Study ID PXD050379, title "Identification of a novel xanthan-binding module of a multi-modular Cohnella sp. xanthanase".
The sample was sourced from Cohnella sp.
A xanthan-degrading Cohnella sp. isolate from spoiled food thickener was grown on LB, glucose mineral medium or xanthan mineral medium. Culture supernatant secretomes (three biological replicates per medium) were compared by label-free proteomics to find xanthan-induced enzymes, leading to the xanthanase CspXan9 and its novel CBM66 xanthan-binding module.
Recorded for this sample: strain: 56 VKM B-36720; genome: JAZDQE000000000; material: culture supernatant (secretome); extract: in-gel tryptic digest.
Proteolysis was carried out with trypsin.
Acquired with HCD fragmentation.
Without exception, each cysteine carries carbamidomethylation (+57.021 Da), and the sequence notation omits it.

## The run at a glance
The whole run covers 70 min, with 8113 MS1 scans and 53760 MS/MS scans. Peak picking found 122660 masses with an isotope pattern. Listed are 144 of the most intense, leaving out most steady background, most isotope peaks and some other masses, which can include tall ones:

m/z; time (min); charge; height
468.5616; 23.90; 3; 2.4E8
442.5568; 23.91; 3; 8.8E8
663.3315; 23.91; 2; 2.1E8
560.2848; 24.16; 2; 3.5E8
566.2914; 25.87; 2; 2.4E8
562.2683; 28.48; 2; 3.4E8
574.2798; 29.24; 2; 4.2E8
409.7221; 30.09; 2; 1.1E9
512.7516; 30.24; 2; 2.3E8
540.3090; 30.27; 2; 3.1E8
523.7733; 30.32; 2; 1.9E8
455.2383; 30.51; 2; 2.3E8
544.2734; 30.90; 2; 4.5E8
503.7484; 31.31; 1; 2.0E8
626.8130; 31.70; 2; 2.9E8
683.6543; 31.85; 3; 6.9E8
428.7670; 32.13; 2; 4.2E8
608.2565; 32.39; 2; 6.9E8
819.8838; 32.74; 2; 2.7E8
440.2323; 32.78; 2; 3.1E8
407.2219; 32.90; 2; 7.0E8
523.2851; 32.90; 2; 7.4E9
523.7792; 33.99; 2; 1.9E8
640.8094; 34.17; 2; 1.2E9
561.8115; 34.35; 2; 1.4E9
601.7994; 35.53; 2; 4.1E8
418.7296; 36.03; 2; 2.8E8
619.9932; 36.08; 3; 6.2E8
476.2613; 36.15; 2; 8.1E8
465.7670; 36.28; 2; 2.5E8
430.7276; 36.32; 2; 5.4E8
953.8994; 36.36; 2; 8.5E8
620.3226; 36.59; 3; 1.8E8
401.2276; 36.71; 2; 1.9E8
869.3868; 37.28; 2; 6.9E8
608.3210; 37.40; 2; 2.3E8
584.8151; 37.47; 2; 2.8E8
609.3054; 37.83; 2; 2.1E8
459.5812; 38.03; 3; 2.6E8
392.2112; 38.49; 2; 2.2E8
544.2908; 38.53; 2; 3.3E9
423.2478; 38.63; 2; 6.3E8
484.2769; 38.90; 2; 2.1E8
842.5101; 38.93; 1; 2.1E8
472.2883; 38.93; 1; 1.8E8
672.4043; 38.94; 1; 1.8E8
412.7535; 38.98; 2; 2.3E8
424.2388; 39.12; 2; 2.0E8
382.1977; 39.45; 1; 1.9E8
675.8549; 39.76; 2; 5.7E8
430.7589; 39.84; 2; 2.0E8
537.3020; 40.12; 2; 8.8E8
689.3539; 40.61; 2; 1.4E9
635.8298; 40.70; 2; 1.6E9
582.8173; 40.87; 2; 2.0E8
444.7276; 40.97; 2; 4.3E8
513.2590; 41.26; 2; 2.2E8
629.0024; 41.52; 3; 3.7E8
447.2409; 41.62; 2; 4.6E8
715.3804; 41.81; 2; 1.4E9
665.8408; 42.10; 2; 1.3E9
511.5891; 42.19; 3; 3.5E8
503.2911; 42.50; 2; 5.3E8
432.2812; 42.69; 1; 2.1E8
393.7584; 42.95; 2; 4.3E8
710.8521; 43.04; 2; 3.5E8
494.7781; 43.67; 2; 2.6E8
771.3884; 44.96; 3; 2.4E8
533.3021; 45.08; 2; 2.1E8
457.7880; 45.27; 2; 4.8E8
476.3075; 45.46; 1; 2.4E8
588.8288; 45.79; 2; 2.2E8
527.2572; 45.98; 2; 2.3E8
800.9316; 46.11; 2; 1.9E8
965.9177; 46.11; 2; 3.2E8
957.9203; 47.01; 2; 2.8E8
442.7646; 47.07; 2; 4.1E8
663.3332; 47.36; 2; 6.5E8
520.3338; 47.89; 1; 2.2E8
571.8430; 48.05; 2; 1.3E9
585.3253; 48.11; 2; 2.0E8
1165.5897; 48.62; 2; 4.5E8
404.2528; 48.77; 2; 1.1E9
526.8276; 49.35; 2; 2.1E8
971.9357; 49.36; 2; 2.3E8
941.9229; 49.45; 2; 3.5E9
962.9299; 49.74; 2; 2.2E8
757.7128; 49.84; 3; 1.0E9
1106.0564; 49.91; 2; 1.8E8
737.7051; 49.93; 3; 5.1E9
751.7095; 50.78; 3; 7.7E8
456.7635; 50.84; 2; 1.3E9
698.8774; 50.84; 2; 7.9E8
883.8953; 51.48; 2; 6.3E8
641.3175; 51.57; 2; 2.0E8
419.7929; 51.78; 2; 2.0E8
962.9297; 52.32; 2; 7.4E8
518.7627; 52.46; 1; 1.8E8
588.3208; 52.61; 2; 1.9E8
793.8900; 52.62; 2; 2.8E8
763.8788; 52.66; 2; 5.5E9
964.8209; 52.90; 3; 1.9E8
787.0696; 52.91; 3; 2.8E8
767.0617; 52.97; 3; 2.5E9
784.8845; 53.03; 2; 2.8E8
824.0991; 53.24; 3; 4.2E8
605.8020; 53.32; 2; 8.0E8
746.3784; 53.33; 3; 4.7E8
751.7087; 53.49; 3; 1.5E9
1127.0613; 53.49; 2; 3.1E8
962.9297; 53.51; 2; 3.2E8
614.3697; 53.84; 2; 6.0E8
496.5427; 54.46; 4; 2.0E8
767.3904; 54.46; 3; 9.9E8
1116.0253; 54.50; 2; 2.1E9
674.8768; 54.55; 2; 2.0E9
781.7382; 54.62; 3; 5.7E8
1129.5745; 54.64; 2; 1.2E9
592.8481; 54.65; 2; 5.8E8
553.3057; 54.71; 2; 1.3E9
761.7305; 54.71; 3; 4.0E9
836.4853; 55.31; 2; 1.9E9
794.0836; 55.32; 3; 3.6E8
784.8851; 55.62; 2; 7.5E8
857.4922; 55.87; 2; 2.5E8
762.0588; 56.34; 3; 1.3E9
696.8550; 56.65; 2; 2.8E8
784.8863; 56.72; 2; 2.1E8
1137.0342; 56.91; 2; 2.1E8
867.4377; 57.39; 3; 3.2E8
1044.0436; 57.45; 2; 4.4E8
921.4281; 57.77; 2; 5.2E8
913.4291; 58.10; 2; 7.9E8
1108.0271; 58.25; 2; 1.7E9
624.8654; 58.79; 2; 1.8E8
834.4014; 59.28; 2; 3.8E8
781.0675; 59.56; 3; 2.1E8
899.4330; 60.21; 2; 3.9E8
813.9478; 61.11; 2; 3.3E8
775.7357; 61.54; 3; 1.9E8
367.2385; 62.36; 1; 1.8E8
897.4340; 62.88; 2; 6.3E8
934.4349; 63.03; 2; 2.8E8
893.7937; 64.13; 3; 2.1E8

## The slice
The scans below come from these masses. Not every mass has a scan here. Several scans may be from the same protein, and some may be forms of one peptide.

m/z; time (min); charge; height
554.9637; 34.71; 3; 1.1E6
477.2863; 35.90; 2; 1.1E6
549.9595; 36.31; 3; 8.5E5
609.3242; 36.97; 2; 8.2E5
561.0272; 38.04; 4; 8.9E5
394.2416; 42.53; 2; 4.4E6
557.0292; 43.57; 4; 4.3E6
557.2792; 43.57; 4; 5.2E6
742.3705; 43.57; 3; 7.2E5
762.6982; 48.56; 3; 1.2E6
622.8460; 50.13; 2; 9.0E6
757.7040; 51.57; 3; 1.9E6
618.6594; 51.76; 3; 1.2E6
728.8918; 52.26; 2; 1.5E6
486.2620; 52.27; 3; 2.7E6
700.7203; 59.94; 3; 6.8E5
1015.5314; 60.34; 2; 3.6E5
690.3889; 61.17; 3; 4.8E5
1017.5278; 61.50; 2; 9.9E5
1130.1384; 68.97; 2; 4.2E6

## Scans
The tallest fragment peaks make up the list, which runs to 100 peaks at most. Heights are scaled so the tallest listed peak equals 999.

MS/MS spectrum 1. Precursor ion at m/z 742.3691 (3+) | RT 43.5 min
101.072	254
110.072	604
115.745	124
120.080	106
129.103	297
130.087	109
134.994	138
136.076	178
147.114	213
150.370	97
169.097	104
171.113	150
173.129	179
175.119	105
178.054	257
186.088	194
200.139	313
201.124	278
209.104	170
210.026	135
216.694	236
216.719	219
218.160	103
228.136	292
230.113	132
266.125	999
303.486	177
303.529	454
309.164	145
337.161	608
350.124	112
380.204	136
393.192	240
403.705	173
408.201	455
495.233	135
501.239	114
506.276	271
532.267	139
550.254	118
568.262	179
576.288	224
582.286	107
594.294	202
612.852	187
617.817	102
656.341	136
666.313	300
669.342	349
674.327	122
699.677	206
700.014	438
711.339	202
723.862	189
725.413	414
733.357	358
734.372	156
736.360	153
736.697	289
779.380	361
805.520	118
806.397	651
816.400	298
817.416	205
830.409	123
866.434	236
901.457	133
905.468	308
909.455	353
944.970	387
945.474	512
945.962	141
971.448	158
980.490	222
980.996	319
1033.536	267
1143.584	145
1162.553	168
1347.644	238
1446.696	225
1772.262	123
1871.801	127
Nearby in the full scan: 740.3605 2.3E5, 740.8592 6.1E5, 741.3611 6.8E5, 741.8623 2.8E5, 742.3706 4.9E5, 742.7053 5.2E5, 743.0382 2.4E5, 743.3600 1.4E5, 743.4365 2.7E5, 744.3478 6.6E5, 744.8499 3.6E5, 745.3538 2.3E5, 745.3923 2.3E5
Fragment matches:
m/z 175.119: y1 +R
m/z 393.192: y3 +MS
m/z 506.276: y4 +L
m/z 669.342: y5 +Y
m/z 806.397: y6 +H
m/z 403.705: y6(2+)
m/z 905.468: y7 +V
m/z 1033.536: y8 +Q
m/z 1347.644: y11 +NAE
m/z 674.327: y11(2+)
m/z 723.862: y12(2+) +V
m/z 816.400: y14(2+) +GQ
m/z 909.455: y16(2+) +SV
m/z 944.970: y17(2+) +A
m/z 980.490: y18(2+) +A
m/z 699.677: y19(3+) +H
m/z 266.125: b3 +AGH
m/z 337.161: b4 +A
m/z 408.201: b5 +A
m/z 495.233: b6 +S
m/z 594.294: b7 +V
m/z 779.380: b9 +GQ
m/z 532.267: b12(2+) +VNA
m/z 576.288: b7-H2O
m/z 101.072: a2
m/z 309.164: a4
m/z 380.204: a5
m/z 736.360: p-H2O(3+)
m/z 736.697: p-NH3(3+)
m/z 186.088: int. GQ
m/z 200.139: int. QV-CO
m/z 209.104: int. HA
m/z 228.136: int. QV
m/z 230.113: int. AAS
m/z 110.072: imm H
m/z 136.076: imm Y
m/z 700.014: y19(3+) 13C
m/z 945.474: y17(2+) 13C
m/z 980.996: y18(2+) 13C
Rank 1: AGHAASVGQVNAEQVHYLMSR (prob. 99%)

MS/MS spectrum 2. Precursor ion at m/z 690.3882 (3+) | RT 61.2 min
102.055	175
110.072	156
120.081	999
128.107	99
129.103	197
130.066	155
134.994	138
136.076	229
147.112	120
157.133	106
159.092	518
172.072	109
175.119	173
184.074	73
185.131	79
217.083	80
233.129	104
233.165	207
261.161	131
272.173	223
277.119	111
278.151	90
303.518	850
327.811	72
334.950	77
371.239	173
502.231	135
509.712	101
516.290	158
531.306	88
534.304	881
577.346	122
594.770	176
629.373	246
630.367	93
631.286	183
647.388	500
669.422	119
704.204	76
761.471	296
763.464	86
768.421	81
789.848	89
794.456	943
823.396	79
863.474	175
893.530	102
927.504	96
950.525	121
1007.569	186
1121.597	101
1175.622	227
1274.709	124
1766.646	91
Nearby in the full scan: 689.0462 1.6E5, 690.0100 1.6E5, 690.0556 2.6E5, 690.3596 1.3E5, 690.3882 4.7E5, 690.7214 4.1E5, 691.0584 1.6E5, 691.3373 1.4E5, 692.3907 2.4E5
Fragment matches:
m/z 175.119: y1 +R
m/z 272.173: y2 +P
m/z 371.239: y3 +V
m/z 534.304: y4 +Y
m/z 647.388: y5 +L
m/z 794.456: y6 +F
m/z 893.530: y7 +V
m/z 1007.569: y9 +GG
m/z 1121.597: y10 +N
m/z 185.131: b2 +LA
m/z 577.346: b6
m/z 761.471: b8 +AL
m/z 531.306: b10(2+) +WN
m/z 1175.622: b12 +GG
m/z 1274.709: b13 +V
m/z 516.290: y4-H2O
m/z 630.367: b7-H2O
m/z 157.133: a2
m/z 172.072: int. NG
m/z 233.165: int. FL-CO
m/z 261.161: int. FL
m/z 110.072: imm H
m/z 120.081: imm F
m/z 136.076: imm Y
m/z 159.092: imm W
Rank 1: LAALHAALWNGGVFLYVPR with an M+1 precursor (prob. 98%)

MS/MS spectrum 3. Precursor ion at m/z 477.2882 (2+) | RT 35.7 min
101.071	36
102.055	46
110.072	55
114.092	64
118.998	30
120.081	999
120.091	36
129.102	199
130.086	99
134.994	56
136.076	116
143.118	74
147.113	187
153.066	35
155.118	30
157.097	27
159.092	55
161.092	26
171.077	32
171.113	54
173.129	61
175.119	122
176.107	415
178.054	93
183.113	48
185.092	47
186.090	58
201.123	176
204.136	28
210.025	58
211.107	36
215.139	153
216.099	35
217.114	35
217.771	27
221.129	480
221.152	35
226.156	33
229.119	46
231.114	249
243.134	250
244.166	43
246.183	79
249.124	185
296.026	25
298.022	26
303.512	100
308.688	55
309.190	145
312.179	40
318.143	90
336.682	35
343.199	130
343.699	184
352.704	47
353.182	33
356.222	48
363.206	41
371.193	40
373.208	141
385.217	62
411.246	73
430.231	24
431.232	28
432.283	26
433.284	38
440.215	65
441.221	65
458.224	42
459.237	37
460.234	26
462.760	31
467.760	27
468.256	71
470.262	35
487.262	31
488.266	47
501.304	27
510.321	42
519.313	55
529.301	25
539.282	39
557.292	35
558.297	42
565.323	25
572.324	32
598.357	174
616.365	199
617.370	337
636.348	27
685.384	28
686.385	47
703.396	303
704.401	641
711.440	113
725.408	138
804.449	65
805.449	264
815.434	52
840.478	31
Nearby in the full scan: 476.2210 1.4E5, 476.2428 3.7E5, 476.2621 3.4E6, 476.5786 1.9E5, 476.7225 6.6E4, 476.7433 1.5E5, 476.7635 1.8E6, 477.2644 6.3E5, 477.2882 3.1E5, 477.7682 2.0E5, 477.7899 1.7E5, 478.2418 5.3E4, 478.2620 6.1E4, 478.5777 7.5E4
Fragment matches:
m/z 147.113: y1 +K
m/z 373.208: y3 +PE
m/z 501.304: y4 +K
m/z 598.357: y5 +P
m/z 711.440: y6 +L
m/z 840.478: y7 +E
m/z 243.134: b2 +LE
m/z 356.222: b3 +L
m/z 129.102: y1-H2O
m/z 130.086: y1-NH3
m/z 215.139: a2
m/z 102.055: imm E
Rank 1: LELPKPEK (prob. 90%)

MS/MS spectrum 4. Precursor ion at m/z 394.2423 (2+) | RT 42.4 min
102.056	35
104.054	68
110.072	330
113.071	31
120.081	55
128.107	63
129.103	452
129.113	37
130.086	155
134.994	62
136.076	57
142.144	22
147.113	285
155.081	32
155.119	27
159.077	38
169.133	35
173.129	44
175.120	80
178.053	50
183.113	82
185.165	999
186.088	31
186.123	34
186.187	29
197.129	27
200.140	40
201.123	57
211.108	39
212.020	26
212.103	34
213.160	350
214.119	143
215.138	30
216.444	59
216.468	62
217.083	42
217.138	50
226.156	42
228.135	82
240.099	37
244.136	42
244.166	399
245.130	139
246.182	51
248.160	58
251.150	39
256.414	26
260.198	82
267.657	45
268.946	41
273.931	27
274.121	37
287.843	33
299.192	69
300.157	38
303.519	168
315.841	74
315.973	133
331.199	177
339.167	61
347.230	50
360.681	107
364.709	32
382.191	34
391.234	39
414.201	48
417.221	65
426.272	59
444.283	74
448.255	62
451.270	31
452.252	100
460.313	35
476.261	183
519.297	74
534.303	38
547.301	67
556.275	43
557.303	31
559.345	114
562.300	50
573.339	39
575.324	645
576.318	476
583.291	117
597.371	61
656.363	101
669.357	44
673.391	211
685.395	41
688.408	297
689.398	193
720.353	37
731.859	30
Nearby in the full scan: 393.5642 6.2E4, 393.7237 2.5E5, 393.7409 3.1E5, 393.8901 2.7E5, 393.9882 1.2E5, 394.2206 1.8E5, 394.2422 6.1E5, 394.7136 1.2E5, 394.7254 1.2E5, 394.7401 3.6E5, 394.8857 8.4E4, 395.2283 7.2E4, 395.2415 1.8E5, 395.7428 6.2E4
Fragment matches:
m/z 147.113: y1 +K
m/z 244.166: y2 +P
m/z 331.199: y3 +S
m/z 444.283: y4 +L
m/z 575.324: y5 +M
m/z 688.408: y6 +L
m/z 213.160: b2 +VL
m/z 129.103: y1-H2O
m/z 130.086: y1-NH3
m/z 226.156: y2-H2O
m/z 426.272: y4-H2O
m/z 185.165: a2
m/z 104.054: imm M
Rank 1: VLMLSPK (prob. 98%)

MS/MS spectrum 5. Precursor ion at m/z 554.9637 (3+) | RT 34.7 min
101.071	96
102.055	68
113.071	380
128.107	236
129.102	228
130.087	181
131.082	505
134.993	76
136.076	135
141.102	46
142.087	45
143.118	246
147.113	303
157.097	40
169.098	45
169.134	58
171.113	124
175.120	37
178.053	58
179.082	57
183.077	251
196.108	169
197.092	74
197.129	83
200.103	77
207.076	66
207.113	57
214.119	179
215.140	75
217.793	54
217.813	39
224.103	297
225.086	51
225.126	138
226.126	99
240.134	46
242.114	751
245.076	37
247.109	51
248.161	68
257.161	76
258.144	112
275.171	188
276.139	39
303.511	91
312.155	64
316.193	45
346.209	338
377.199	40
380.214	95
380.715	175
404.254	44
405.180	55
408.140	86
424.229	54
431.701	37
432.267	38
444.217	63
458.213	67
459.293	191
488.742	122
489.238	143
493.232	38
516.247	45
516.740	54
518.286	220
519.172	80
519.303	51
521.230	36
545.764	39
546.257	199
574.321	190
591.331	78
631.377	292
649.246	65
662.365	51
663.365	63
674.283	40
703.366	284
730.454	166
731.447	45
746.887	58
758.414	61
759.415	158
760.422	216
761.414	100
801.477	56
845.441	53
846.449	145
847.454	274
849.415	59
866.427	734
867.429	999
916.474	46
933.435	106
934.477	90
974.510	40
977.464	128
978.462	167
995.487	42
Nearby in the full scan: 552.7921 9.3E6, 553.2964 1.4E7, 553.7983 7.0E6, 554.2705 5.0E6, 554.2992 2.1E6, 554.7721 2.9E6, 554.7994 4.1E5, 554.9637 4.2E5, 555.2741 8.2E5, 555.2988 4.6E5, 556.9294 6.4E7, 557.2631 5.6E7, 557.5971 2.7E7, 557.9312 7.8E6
Fragment matches:
m/z 147.113: y1 +K
m/z 248.161: y2 +T
m/z 404.254: y4 +GV
m/z 631.377: y6 +IN
m/z 316.193: y6(2+)
m/z 730.454: y7 +V
m/z 801.477: y8 +A
m/z 746.887: y14(2+)
m/z 171.113: b2 +AV
m/z 431.701: b8(2+)
m/z 933.435: b9 +A
m/z 129.102: y1-H2O
m/z 130.087: y1-NH3
m/z 458.213: b9-H2O(2+)
m/z 143.118: a2
m/z 102.055: imm E
Rank 1: AVM[Oxidation]KEEGTAVINGVTK (prob. 99%)

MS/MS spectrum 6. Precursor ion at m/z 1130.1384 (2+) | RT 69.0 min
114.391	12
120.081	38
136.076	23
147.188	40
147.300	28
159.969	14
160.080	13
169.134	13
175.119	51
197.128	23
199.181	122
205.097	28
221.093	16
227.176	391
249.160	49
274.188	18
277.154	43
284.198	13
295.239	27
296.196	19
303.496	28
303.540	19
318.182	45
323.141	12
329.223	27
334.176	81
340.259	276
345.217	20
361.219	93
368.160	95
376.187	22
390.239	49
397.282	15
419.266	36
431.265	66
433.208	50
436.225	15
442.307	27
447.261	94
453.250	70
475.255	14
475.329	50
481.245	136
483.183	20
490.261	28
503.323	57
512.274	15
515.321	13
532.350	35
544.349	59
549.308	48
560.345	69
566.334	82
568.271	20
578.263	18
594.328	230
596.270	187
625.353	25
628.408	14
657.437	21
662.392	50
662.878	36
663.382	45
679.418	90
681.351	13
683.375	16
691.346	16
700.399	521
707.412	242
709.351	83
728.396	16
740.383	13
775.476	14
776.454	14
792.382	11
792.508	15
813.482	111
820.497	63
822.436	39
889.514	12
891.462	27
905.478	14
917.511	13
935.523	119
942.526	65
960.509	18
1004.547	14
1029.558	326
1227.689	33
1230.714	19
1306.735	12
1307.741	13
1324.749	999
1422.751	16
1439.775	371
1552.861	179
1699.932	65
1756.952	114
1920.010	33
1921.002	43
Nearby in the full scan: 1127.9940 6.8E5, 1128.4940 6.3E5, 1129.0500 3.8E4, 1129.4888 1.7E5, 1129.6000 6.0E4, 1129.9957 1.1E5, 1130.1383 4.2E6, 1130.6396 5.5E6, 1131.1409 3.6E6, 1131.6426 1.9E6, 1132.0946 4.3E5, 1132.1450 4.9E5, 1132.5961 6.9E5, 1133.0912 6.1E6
Fragment matches:
m/z 175.119: y1 +R
m/z 274.188: y2 +V
m/z 361.219: y3 +S
m/z 490.261: y4 +E
m/z 700.399: y6 +PL
m/z 813.482: y7 +I
m/z 942.526: y8 +E
m/z 1029.558: y9 +S
m/z 1227.689: y11 +VV
m/z 1324.749: y12 +P
m/z 662.878: y12(2+)
m/z 1439.775: y13 +D
m/z 1552.861: y14 +L
m/z 1699.932: y15 +F
m/z 1756.952: y16 +G
m/z 1920.010: y17 +Y
m/z 960.509: y17(2+)
m/z 227.176: b2 +LI
m/z 340.259: b3 +I
m/z 503.323: b4 +Y
m/z 560.345: b5 +G
m/z 707.412: b6 +F
m/z 820.497: b7 +L
m/z 935.523: b8 +D
m/z 1230.714: b11 +PVV
m/z 683.375: y6-NH3
m/z 1306.735: y12-H2O
m/z 1422.751: y13-NH3
m/z 917.511: b8-H2O
m/z 199.181: a2
m/z 475.329: a4
m/z 532.350: a5
m/z 679.418: a6
m/z 169.134: int. PV-CO
m/z 197.128: int. PV
m/z 205.097: int. GF
m/z 221.093: int. YG
m/z 249.160: int. IY-CO
m/z 277.154: int. IY
m/z 296.196: int. PVV
m/z 318.182: int. GFL
m/z 334.176: int. IYG
m/z 368.160: int. YGF
m/z 376.187: int. FLD
m/z 390.239: int. IIY
m/z 433.208: int. GFLD
m/z 447.261: int. IIYG
m/z 481.245: int. IYGF
m/z 512.274: int. PVVSE
m/z 625.353: int. PVVSEI
m/z 120.081: imm F
m/z 136.076: imm Y
m/z 663.382: y12(2+) 13C
m/z 1307.741: y12-H2O 13C
m/z 1921.002: y17 13C
Rank 1: LIIYGFLDPVVSEIPLESVR (prob. 99%)

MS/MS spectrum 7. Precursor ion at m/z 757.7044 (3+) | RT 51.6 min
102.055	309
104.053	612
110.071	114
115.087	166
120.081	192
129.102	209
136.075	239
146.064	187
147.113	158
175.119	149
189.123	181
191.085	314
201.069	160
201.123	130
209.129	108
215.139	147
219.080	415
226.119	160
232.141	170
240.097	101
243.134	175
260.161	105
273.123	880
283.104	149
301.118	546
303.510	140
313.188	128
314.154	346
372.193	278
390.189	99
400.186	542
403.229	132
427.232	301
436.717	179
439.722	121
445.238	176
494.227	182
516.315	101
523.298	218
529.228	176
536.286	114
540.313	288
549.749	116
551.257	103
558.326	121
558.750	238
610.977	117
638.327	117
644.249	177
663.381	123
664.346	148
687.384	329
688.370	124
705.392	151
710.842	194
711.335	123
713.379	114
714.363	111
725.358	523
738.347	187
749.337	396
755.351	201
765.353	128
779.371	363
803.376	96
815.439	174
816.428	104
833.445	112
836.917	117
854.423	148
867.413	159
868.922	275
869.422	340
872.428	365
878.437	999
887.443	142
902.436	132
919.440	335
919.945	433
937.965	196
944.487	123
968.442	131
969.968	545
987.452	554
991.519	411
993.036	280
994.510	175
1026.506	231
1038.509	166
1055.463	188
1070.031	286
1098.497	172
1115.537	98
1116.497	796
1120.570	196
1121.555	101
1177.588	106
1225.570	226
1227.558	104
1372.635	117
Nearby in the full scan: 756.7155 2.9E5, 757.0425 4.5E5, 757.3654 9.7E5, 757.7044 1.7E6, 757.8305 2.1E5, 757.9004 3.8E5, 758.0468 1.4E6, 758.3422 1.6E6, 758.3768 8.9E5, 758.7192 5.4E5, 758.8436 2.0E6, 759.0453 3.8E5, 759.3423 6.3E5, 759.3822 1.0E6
Fragment matches:
m/z 175.119: y1 +R
m/z 536.286: y4 +M[Oxidation]IT
m/z 738.347: y6 +SD
m/z 968.442: y8 +TE
m/z 1055.463: y9 +S
m/z 1225.570: y11 +GL
m/z 1372.635: y12 +F
m/z 755.351: y13(2+) +H
m/z 868.922: y16(2+) +GAV
m/z 919.440: y17(2+) +T
m/z 969.968: y18(2+) +T
m/z 1026.506: y19(2+) +L
m/z 1070.031: y20(2+) +S
m/z 219.080: b2 +MS
m/z 836.917: y16-CH4SO(2+)
m/z 887.443: y17-CH4SO(2+)
m/z 937.965: y18-CH4SO(2+)
m/z 994.510: y19-CH4SO(2+)
m/z 201.069: b2-H2O
m/z 314.154: b3-H2O
m/z 191.085: a2
m/z 102.055: imm E
m/z 104.053: imm M
m/z 110.071: imm H
m/z 120.081: imm F
m/z 869.422: y16(2+) 13C
m/z 919.945: y17(2+) 13C
Rank 1: MSLTTGAVHFGLSTESDM[Oxidation]ITR with an M+1 precursor (prob. 99%)

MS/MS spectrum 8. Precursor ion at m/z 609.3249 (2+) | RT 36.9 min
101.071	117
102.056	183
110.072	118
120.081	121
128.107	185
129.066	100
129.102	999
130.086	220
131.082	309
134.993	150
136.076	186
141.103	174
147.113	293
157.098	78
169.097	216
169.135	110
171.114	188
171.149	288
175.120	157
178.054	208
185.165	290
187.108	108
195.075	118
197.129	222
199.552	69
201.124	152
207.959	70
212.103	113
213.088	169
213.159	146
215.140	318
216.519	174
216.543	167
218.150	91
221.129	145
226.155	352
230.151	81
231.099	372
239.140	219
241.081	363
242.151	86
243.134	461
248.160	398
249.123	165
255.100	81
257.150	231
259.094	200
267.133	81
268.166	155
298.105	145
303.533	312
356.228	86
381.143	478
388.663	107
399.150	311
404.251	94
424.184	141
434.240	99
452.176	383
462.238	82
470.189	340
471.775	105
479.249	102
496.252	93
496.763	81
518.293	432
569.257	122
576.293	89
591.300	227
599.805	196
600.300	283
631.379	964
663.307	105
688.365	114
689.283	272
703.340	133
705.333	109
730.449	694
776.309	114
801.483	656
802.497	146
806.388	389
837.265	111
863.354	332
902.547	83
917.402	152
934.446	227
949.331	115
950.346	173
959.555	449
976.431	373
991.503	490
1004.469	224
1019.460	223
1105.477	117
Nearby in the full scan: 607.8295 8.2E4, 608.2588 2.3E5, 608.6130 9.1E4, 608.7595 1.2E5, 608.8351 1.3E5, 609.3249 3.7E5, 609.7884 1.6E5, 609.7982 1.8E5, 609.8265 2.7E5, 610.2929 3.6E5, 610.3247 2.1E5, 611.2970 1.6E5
Compared with scan 5, the neutral mass is about 445.23 Da lighter. Recurring here: that scan's y1, y2, y4, y6, y7 and y8.
Fragment matches:
m/z 147.113: y1 +K
m/z 248.160: y2 +T
m/z 404.251: y4 +GV
m/z 518.293: y5 +N
m/z 631.379: y6 +I
m/z 730.449: y7 +V
m/z 801.483: y8 +A
m/z 959.555: y10 +GT
m/z 259.094: b2 +EE
m/z 129.102: y1-H2O
m/z 130.086: y1-NH3
m/z 230.151: y2-H2O
m/z 471.775: y10-NH3(2+)
m/z 241.081: b2-H2O
m/z 298.105: b3-H2O
m/z 399.150: b4-H2O
m/z 470.189: b5-H2O
m/z 569.257: b6-H2O
m/z 102.056: a1
m/z 231.099: a2
Rank 1: EEGTAVINGVTK (prob. 99%)

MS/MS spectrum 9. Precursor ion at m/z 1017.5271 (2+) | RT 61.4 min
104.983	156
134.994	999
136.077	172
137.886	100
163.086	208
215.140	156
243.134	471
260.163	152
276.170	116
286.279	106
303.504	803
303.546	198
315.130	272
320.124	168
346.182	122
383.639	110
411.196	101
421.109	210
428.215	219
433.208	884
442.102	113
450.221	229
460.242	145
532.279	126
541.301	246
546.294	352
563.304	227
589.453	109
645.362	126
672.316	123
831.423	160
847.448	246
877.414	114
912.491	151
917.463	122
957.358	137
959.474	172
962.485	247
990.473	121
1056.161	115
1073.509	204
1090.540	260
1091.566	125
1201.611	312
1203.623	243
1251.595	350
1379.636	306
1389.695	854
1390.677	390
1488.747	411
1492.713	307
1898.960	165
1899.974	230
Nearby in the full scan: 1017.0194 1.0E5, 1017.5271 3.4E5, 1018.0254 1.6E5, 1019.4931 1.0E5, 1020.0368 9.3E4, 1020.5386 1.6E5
Fragment matches:
m/z 450.221: y4
m/z 563.304: y5 +L
m/z 847.448: y8 +GNI
m/z 962.485: y9 +D
m/z 1090.540: y10 +Q
m/z 1203.623: y11 +L
m/z 1389.695: y13 +GE
m/z 1488.747: y14 +V
m/z 243.134: b2 +IE
m/z 433.208: b3 +W[Trp->Kynurenin]
m/z 546.294: b4 +I
m/z 645.362: b5 +V
m/z 831.423: b7 +GE
m/z 1073.509: y10-NH3
m/z 215.140: a2
m/z 428.215: int. GELQ
m/z 532.279: int. EW[Trp->Kynurenin]IV
Rank 1: IEW[Trp->Kynurenin]IVGELQDGNILSDTK (prob. 90%)

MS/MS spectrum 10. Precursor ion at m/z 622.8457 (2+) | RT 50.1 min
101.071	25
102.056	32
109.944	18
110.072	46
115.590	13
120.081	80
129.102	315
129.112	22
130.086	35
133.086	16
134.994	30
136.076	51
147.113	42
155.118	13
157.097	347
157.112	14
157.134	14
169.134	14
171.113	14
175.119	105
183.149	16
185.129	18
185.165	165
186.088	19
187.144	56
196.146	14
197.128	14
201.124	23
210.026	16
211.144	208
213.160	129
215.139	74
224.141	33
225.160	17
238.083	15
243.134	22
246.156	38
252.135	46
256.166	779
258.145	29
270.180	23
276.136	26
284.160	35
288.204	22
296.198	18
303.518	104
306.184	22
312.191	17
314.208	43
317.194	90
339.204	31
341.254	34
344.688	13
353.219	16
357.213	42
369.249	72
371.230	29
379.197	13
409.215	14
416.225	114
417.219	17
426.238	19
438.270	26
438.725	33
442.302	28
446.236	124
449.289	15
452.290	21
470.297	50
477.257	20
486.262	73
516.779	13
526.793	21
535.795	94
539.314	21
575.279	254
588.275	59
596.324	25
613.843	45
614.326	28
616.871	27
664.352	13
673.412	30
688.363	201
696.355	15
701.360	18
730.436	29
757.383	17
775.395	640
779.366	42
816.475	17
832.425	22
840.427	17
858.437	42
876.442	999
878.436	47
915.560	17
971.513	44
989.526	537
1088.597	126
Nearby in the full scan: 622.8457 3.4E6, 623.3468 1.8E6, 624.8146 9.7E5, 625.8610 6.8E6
Fragment matches:
m/z 175.119: y1 +R
m/z 246.156: y2 +A
m/z 317.194: y3 +A
m/z 446.236: y4 +E
m/z 575.279: y5 +E
m/z 688.363: y6 +L
m/z 344.688: y6(2+)
m/z 775.395: y7 +S
m/z 876.442: y8 +T
m/z 438.725: y8(2+)
m/z 989.526: y9 +L
m/z 1088.597: y10 +V
m/z 157.097: b2 +GV
m/z 256.166: b3 +V
m/z 369.249: b4 +L
m/z 470.297: b5 +T
m/z 757.383: y7-H2O
m/z 379.197: y7-H2O(2+)
m/z 858.437: y8-H2O
m/z 971.513: y9-H2O
m/z 486.262: y9-H2O(2+)
m/z 535.795: y10-H2O(2+)
m/z 452.290: b5-H2O
m/z 539.314: b6-H2O
m/z 129.102: a2
m/z 341.254: a4
m/z 442.302: a5
m/z 613.843: p-H2O(2+)
m/z 185.165: int. VL-CO
m/z 187.144: int. LT-CO
m/z 197.128: int. LT-H2O
m/z 201.124: int. SL
m/z 213.160: int. VL
m/z 215.139: int. LT
m/z 243.134: int. LE
m/z 296.198: int. VLT-H2O
m/z 314.208: int. VLT
m/z 102.056: imm E
m/z 129.112: imm R
Rank 1: GVVLTSLEEAAR (prob. 99%)

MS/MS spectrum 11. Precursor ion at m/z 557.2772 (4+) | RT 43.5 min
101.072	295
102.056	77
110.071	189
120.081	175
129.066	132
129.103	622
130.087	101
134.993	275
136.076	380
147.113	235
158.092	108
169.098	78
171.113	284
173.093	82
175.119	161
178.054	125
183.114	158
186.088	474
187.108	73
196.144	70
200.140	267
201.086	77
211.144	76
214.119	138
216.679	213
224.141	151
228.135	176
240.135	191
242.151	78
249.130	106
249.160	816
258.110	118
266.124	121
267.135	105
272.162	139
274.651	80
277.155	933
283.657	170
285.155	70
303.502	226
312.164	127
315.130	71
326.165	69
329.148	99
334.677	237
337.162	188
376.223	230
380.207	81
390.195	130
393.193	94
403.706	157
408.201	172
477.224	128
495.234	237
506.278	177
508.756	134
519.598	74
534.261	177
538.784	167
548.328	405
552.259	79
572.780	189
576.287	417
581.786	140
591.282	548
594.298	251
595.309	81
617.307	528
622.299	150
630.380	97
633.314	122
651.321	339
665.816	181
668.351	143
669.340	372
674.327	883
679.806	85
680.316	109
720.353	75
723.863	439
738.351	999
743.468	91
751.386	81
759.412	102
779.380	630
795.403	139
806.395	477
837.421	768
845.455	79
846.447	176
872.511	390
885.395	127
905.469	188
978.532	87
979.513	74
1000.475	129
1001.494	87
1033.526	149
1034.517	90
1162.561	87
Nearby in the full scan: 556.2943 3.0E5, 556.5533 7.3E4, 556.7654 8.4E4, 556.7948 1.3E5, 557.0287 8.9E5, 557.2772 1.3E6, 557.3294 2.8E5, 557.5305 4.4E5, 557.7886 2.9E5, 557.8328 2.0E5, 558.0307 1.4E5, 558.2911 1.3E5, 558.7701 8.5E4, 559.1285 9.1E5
Fragment matches:
m/z 175.119: y1 +R
m/z 393.193: y3 +MS
m/z 506.278: y4 +L
m/z 669.340: y5 +Y
m/z 806.395: y6 +H
m/z 403.706: y6(2+)
m/z 905.469: y7 +V
m/z 1033.526: y8 +Q
m/z 1162.561: y9 +E
m/z 581.786: y9(2+)
m/z 617.307: y10(2+) +A
m/z 674.327: y11(2+) +N
m/z 723.863: y12(2+) +V
m/z 129.066: b2 +AG
m/z 266.124: b3 +H
m/z 337.162: b4 +A
m/z 408.201: b5 +A
m/z 495.234: b6 +S
m/z 594.298: b7 +V
m/z 651.321: b8 +G
m/z 326.165: b8(2+)
m/z 779.380: b9 +Q
m/z 390.195: b9(2+)
m/z 519.598: b16(3+)
m/z 158.092: y1-NH3
m/z 508.756: y8-NH3(2+)
m/z 572.780: y9-H2O(2+)
m/z 665.816: y11-NH3(2+)
m/z 477.224: b6-H2O
m/z 576.287: b7-H2O
m/z 633.314: b8-H2O
m/z 101.072: a2
m/z 380.207: a5
m/z 751.386: a9
m/z 285.155: int. VGQ
m/z 315.130: int. NAE
m/z 329.148: int. AEQ
m/z 102.056: imm E
m/z 110.071: imm H
m/z 136.076: imm Y
Rank 1: AGHAASVGQVNAEQVHYLMSR with an M+1 precursor (prob. 99%)

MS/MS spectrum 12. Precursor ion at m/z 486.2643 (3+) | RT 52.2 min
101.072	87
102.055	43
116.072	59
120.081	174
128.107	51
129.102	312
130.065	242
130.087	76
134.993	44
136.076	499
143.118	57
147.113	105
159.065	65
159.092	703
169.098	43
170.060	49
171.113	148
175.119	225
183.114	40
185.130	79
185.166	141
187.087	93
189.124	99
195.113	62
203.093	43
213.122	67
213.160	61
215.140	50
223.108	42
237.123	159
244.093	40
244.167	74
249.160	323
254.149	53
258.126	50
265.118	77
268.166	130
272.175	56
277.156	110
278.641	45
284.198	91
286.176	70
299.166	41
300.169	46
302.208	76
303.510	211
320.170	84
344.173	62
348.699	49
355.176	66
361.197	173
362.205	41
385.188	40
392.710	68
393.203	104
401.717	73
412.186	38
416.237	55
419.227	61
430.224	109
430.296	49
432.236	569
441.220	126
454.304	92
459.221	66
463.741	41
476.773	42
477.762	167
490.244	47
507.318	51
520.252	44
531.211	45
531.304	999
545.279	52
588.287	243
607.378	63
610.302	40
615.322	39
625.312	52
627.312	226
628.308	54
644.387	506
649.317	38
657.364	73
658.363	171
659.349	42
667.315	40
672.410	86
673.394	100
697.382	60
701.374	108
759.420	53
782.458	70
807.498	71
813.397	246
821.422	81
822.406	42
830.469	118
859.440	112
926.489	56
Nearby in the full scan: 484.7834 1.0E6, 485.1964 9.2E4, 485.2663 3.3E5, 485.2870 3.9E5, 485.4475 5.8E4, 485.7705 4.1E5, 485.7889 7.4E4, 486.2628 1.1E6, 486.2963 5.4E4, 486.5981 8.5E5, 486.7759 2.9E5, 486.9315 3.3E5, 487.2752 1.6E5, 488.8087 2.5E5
Fragment matches:
m/z 175.119: y1 +R
m/z 361.197: y2 +W
m/z 432.236: y3 +A
m/z 531.304: y4 +V
m/z 644.387: y5 +L
m/z 830.469: y6 +W
m/z 459.221: b4
m/z 278.641: b5(2+) +P
m/z 627.312: b6 +A
m/z 813.397: b7 +W
m/z 463.741: b8(2+) +L
m/z 344.173: y2-NH3
m/z 284.198: int. LVA
m/z 355.176: int. PAW
m/z 412.186: int. NEPA
m/z 102.055: imm E
m/z 159.092: imm W
Rank 1: SKNEPAWLVAWR (prob. 99%)

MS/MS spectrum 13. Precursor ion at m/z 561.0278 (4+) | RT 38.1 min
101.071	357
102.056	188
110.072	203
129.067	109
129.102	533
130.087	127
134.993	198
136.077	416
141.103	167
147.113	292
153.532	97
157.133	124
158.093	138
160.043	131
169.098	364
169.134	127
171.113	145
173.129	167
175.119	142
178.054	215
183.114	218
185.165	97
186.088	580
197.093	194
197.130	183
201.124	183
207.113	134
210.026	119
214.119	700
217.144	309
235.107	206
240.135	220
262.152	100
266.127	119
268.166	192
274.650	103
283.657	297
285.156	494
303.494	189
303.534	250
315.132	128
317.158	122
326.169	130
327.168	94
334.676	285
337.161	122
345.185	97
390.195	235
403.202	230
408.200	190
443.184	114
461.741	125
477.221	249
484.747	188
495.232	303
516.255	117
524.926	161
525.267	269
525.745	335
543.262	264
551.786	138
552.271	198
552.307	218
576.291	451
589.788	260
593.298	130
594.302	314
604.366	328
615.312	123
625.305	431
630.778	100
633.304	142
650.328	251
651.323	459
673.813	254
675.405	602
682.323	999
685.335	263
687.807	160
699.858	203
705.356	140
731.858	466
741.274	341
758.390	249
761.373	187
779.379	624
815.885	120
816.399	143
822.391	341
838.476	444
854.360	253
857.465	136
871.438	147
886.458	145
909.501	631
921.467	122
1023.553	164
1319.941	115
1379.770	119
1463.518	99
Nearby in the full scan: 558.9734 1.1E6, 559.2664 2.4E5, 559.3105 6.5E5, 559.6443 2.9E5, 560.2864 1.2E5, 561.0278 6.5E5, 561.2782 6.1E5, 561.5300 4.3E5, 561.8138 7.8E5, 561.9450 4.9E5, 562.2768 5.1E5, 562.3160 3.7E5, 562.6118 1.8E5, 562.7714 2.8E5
Relative to scan 1, this peptide measures about 16.00 Da heavier. The peaks in common include scan 1's b3, b4, b5, b6, b7, b9 and y1. Moved by the same mass, divided by the ion's charge: that scan's y5 to 685.335, y6 to 822.391, y7 to 921.467, y11(2+) to 682.323, y12(2+) to 731.858.
Fragment matches:
m/z 175.119: y1 +R
m/z 262.152: y2 +S
m/z 685.335: y5 +YLM[Oxidation]
m/z 822.391: y6 +H
m/z 921.467: y7 +V
m/z 525.267: y8(2+) +Q
m/z 589.788: y9(2+) +E
m/z 625.305: y10(2+) +A
m/z 682.323: y11(2+) +N
m/z 731.858: y12(2+) +V
m/z 129.067: b2 +AG
m/z 266.127: b3 +H
m/z 337.161: b4 +A
m/z 408.200: b5 +A
m/z 495.232: b6 +S
m/z 594.302: b7 +V
m/z 651.323: b8 +G
m/z 326.169: b8(2+)
m/z 779.379: b9 +Q
m/z 390.195: b9(2+)
m/z 158.093: y1-NH3
m/z 857.465: y7-CH4SO
m/z 516.255: y8-H2O(2+)
m/z 650.328: y11-CH4SO(2+)
m/z 673.813: y11-NH3(2+)
m/z 699.858: y12-CH4SO(2+)
m/z 815.885: y14-NH3(2+)
m/z 477.221: b6-H2O
m/z 576.291: b7-H2O
m/z 633.304: b8-H2O
m/z 317.158: b8-H2O(2+)
m/z 761.373: b9-H2O
m/z 101.071: a2
m/z 285.156: int. VGQ
m/z 315.132: int. NAE
m/z 102.056: imm E
m/z 110.072: imm H
m/z 136.077: imm Y
Rank 1: AGHAASVGQVNAEQVHYLM[Oxidation]SR (prob. 99%)

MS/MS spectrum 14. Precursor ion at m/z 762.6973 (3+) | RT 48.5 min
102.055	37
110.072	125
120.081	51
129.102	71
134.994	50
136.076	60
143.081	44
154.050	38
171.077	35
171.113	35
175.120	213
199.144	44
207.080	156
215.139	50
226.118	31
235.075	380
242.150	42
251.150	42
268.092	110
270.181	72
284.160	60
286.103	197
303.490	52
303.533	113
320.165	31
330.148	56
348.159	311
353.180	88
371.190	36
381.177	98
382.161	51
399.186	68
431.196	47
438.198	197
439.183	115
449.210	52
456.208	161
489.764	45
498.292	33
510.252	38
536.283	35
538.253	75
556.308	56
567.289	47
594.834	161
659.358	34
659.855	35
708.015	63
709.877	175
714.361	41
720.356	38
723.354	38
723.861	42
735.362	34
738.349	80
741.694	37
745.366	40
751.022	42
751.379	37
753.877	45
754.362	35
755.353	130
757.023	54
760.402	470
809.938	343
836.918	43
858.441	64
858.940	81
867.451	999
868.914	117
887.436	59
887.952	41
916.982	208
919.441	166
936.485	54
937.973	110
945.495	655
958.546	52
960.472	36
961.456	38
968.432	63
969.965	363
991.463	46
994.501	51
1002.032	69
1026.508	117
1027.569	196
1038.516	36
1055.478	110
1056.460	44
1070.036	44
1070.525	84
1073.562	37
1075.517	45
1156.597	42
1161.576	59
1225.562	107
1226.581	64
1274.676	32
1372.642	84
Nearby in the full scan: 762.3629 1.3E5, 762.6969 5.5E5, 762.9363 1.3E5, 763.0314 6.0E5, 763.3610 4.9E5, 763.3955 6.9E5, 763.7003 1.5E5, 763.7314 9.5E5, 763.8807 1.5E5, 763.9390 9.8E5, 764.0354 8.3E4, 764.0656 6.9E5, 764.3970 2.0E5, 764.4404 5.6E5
Fragment matches:
m/z 175.120: y1 +R
m/z 536.283: y4 +M[Oxidation]IT
m/z 738.349: y6 +SD
m/z 968.432: y8 +TE
m/z 1055.478: y9 +S
m/z 1225.562: y11 +GL
m/z 1372.642: y12 +F
m/z 755.353: y13(2+) +H
m/z 868.914: y16(2+) +GAV
m/z 919.441: y17(2+) +T
m/z 969.965: y18(2+) +T
m/z 1026.508: y19(2+) +L
m/z 1070.036: y20(2+) +S
m/z 235.075: b2 +M[Oxidation]S
m/z 348.159: b3 +L
m/z 449.210: b4 +T
m/z 991.463: y9-CH4SO
m/z 1161.576: y11-CH4SO
m/z 723.354: y13-CH4SO(2+)
m/z 836.918: y16-CH4SO(2+)
m/z 937.973: y18-CH4SO(2+)
m/z 961.456: y18-NH3(2+)
m/z 171.077: b2-CH4SO
m/z 284.160: b3-CH4SO
m/z 330.148: b3-H2O
m/z 431.196: b4-H2O
m/z 207.080: a2
m/z 320.165: a3
m/z 757.023: p-NH3(3+)
m/z 102.055: imm E
m/z 110.072: imm H
m/z 120.081: imm F
m/z 723.861: y13-CH4SO(2+) 13C
Rank 1: M[Oxidation]SLTTGAVHFGLSTESDM[Oxidation]ITR (prob. 99%)

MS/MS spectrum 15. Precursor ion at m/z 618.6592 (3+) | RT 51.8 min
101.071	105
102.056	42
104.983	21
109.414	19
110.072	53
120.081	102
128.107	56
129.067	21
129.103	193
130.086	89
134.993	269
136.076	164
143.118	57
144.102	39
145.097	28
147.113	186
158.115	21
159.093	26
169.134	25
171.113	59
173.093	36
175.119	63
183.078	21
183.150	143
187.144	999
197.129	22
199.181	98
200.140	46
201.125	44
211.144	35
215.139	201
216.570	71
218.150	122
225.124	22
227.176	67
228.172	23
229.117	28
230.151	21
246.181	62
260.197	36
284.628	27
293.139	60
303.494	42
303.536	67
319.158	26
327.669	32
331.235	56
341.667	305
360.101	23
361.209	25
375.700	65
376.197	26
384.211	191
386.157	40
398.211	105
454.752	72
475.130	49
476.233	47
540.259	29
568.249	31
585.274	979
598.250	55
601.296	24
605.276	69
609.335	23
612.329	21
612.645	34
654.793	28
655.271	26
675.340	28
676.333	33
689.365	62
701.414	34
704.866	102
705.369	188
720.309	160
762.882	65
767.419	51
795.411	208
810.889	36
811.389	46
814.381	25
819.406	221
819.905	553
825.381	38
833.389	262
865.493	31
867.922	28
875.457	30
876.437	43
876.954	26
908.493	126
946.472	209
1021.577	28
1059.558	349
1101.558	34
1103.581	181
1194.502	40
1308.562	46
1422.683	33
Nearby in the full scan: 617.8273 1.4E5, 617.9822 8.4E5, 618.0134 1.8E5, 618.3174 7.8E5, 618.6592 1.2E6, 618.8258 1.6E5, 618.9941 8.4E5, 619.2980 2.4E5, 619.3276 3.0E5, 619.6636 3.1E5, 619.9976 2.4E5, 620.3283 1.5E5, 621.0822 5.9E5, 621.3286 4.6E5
Fragment matches:
m/z 147.113: y1 +K
m/z 246.181: y2 +V
m/z 361.209: y3 +D
m/z 476.233: y4 +D
m/z 605.276: y5 +E
m/z 720.309: y6 +D
m/z 833.389: y7 +I
m/z 946.472: y8 +L
m/z 1059.558: y9 +L
m/z 585.274: b6
m/z 293.139: b6(2+)
m/z 341.667: b7(2+) +P
m/z 795.411: b8 +I
m/z 398.211: b8(2+)
m/z 908.493: b9 +L
m/z 454.752: b9(2+)
m/z 1021.577: b10 +L
m/z 129.103: y1-H2O
m/z 130.086: y1-NH3
m/z 228.172: y2-H2O
m/z 568.249: b6-NH3
m/z 284.628: b6-NH3(2+)
m/z 767.419: a8
m/z 360.101: int. DED
m/z 475.130: int. DEDD
m/z 102.056: imm E
Rank 1: ARGDANPILLIDEDDVK (prob. 99%)

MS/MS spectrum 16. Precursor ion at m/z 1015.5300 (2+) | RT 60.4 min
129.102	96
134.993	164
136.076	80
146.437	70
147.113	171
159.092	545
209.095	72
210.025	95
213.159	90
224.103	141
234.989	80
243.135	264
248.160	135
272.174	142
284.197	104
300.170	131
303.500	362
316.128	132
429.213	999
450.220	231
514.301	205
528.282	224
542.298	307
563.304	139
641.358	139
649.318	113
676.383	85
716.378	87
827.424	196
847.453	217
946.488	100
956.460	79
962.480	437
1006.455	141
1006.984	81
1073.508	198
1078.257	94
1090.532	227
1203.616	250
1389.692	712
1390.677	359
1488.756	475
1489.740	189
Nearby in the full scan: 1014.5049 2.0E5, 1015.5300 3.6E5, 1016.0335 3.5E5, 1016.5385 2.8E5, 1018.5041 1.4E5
Relative to scan 9, this peptide measures about 3.99 Da lighter. The peaks in common include that scan's y4, y5, y8, y9, y10, y11, y13 and y14. Moved by the same mass: that scan's b3 to 429.213, b4 to 542.298, b5 to 641.358, b7 to 827.424.
Fragment matches:
m/z 147.113: y1 +K
m/z 248.160: y2 +T
m/z 450.220: y4 +SD
m/z 563.304: y5 +L
m/z 676.383: y6 +I
m/z 847.453: y8 +GN
m/z 962.480: y9 +D
m/z 1090.532: y10 +Q
m/z 1203.616: y11 +L
m/z 1389.692: y13 +GE
m/z 1488.756: y14 +V
m/z 243.135: b2 +IE
m/z 429.213: b3 +W
m/z 542.298: b4 +I
m/z 641.358: b5 +V
m/z 827.424: b7 +GE
m/z 129.102: y1-H2O
m/z 1073.508: y10-NH3
m/z 514.301: a4
m/z 213.159: int. IV
m/z 272.174: int. WI-CO
m/z 300.170: int. WI
m/z 316.128: int. EW
m/z 528.282: int. EWIV
m/z 159.092: imm W
Rank 1: IEWIVGELQDGNILSDTK (prob. 99%)

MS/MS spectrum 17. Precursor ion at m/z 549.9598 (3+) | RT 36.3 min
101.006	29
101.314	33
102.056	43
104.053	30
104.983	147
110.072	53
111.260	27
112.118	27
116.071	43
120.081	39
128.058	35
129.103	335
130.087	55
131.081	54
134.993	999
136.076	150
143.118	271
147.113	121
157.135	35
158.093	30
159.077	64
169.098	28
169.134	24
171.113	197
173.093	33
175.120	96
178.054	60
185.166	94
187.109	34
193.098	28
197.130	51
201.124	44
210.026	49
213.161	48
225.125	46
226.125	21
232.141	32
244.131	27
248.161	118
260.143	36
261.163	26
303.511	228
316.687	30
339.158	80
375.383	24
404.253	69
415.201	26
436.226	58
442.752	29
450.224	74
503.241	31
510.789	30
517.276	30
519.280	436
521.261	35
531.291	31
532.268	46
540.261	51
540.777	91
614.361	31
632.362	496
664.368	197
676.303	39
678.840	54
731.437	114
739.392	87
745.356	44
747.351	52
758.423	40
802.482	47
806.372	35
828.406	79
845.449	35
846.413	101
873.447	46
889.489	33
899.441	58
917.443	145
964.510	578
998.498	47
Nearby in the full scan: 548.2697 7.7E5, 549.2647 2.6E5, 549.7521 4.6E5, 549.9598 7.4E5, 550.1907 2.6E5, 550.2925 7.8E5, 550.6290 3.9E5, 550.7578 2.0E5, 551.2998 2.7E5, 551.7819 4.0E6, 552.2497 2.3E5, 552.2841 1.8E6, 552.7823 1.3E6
Against scan 5, this peptide measures about 15.01 Da lighter. Shared peaks include that scan's b2, y1, y2 and y4. Shifted by that mass, divided by the ion's charge: scan 5's y14(2+) to 739.392.
Fragment matches:
m/z 147.113: y1 +K
m/z 248.161: y2 +T
m/z 404.253: y4 +GV
m/z 519.280: y5 +N[Deamidated]
m/z 260.143: y5(2+)
m/z 632.362: y6 +I
m/z 316.687: y6(2+)
m/z 731.437: y7 +V
m/z 802.482: y8 +A
m/z 739.392: y14(2+)
m/z 171.113: b2 +AV
m/z 745.356: b7
m/z 846.413: b8 +T
m/z 917.443: b9 +A
m/z 129.103: y1-H2O
m/z 130.087: y1-NH3
m/z 116.071: y2-NH3(2+)
m/z 614.361: y6-H2O
m/z 828.406: b8-H2O
m/z 899.441: b9-H2O
m/z 450.224: b9-H2O(2+)
m/z 998.498: b10-H2O
m/z 143.118: a2
m/z 102.056: imm E
m/z 104.053: imm M
Rank 1: AVMKEEGTAVIN[Deamidated]GVTK (prob. 99%)

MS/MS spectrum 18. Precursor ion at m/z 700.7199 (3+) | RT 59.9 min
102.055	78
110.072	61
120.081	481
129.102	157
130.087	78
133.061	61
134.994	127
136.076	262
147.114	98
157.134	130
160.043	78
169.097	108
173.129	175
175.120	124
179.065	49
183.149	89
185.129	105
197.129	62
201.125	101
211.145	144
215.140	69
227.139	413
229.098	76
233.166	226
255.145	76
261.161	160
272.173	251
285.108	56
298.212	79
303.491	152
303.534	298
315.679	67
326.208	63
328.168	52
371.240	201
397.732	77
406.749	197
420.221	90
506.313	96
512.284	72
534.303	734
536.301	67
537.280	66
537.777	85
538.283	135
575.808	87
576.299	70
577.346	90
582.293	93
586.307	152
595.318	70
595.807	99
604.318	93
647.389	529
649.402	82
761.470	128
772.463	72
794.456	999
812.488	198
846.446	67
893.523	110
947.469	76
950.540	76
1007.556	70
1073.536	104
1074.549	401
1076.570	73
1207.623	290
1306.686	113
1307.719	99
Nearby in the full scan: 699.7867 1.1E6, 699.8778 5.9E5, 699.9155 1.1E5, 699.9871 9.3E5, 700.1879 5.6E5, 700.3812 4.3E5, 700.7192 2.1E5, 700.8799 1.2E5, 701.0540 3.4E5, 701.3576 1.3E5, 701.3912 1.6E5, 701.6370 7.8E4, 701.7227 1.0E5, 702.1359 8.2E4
Fragment matches:
m/z 175.120: y1 +R
m/z 272.173: y2 +P
m/z 371.240: y3 +V
m/z 534.303: y4 +Y
m/z 647.389: y5 +L
m/z 794.456: y6 +F
m/z 397.732: y6(2+)
m/z 893.523: y7 +V
m/z 950.540: y8 +G
m/z 1007.556: y9 +G
m/z 185.129: b2 +LA
m/z 506.313: b5 +ALH
m/z 577.346: b6 +A
m/z 761.470: b8 +AL
m/z 575.808: b11(2+) +W[Dioxidation]NG
m/z 1207.623: b12 +G
m/z 604.318: b12(2+)
m/z 1306.686: b13 +V
m/z 255.145: y2-NH3
m/z 315.679: y5-NH3(2+)
m/z 1076.570: b10-NH3
m/z 538.283: b10-H2O(2+)
m/z 595.318: b12-H2O(2+)
m/z 595.807: b12-NH3(2+)
m/z 157.134: a2
m/z 197.129: int. VP
m/z 233.166: int. FL-CO
m/z 261.161: int. FL
m/z 110.072: imm H
m/z 120.081: imm F
m/z 136.076: imm Y
Rank 1: LAALHAALW[Dioxidation]NGGVFLYVPR (prob. 85%)

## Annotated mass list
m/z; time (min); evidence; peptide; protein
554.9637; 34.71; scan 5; AVM[Oxidation]KEEGTAVINGVTK; sufD
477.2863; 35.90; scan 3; LELPKPEK; sufD
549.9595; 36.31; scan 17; AVMKEEGTAVIN[Deamidated]GVTK; sufD
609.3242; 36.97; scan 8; EEGTAVINGVTK; sufD
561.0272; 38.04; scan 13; AGHAASVGQVNAEQVHYLM[Oxidation]SR; sufD
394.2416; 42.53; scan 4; VLMLSPK; sufD
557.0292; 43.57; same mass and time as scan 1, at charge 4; AGHAASVGQVNAEQVHYLMSR; sufD
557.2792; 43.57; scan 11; AGHAASVGQVNAEQVHYLMSR with an M+1 precursor; sufD
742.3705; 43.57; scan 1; AGHAASVGQVNAEQVHYLMSR; sufD
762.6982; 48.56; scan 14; M[Oxidation]SLTTGAVHFGLSTESDM[Oxidation]ITR; sufD
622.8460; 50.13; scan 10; GVVLTSLEEAAR; sufD
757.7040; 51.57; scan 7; MSLTTGAVHFGLSTESDM[Oxidation]ITR with an M+1 precursor; sufD
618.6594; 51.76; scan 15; ARGDANPILLIDEDDVK; sufD
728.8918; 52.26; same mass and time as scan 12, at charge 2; SKNEPAWLVAWR; sufD
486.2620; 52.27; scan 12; SKNEPAWLVAWR; sufD
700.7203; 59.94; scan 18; LAALHAALW[Dioxidation]NGGVFLYVPR; sufD
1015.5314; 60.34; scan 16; IEWIVGELQDGNILSDTK; sufD
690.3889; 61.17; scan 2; LAALHAALWNGGVFLYVPR with an M+1 precursor; sufD
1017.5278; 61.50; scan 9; IEW[Trp->Kynurenin]IVGELQDGNILSDTK; sufD
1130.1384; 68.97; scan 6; LIIYGFLDPVVSEIPLESVR; sufD

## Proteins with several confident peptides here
- Scans 1, 2, 3, 4, 5, 6, 7, 8, 9, 10, 11, 12, 13, 14, 15, 16, 17 and 18: 12 peptides of Fe-S cluster assembly protein SufD (sufD, A0ABT6TEN9, Cohnella hashimotonis). These scans cover residues 19-30, 40-47, 110-121, 142-160, 254-271, 295-331, 347-391 and 401-420 of its 432 residues.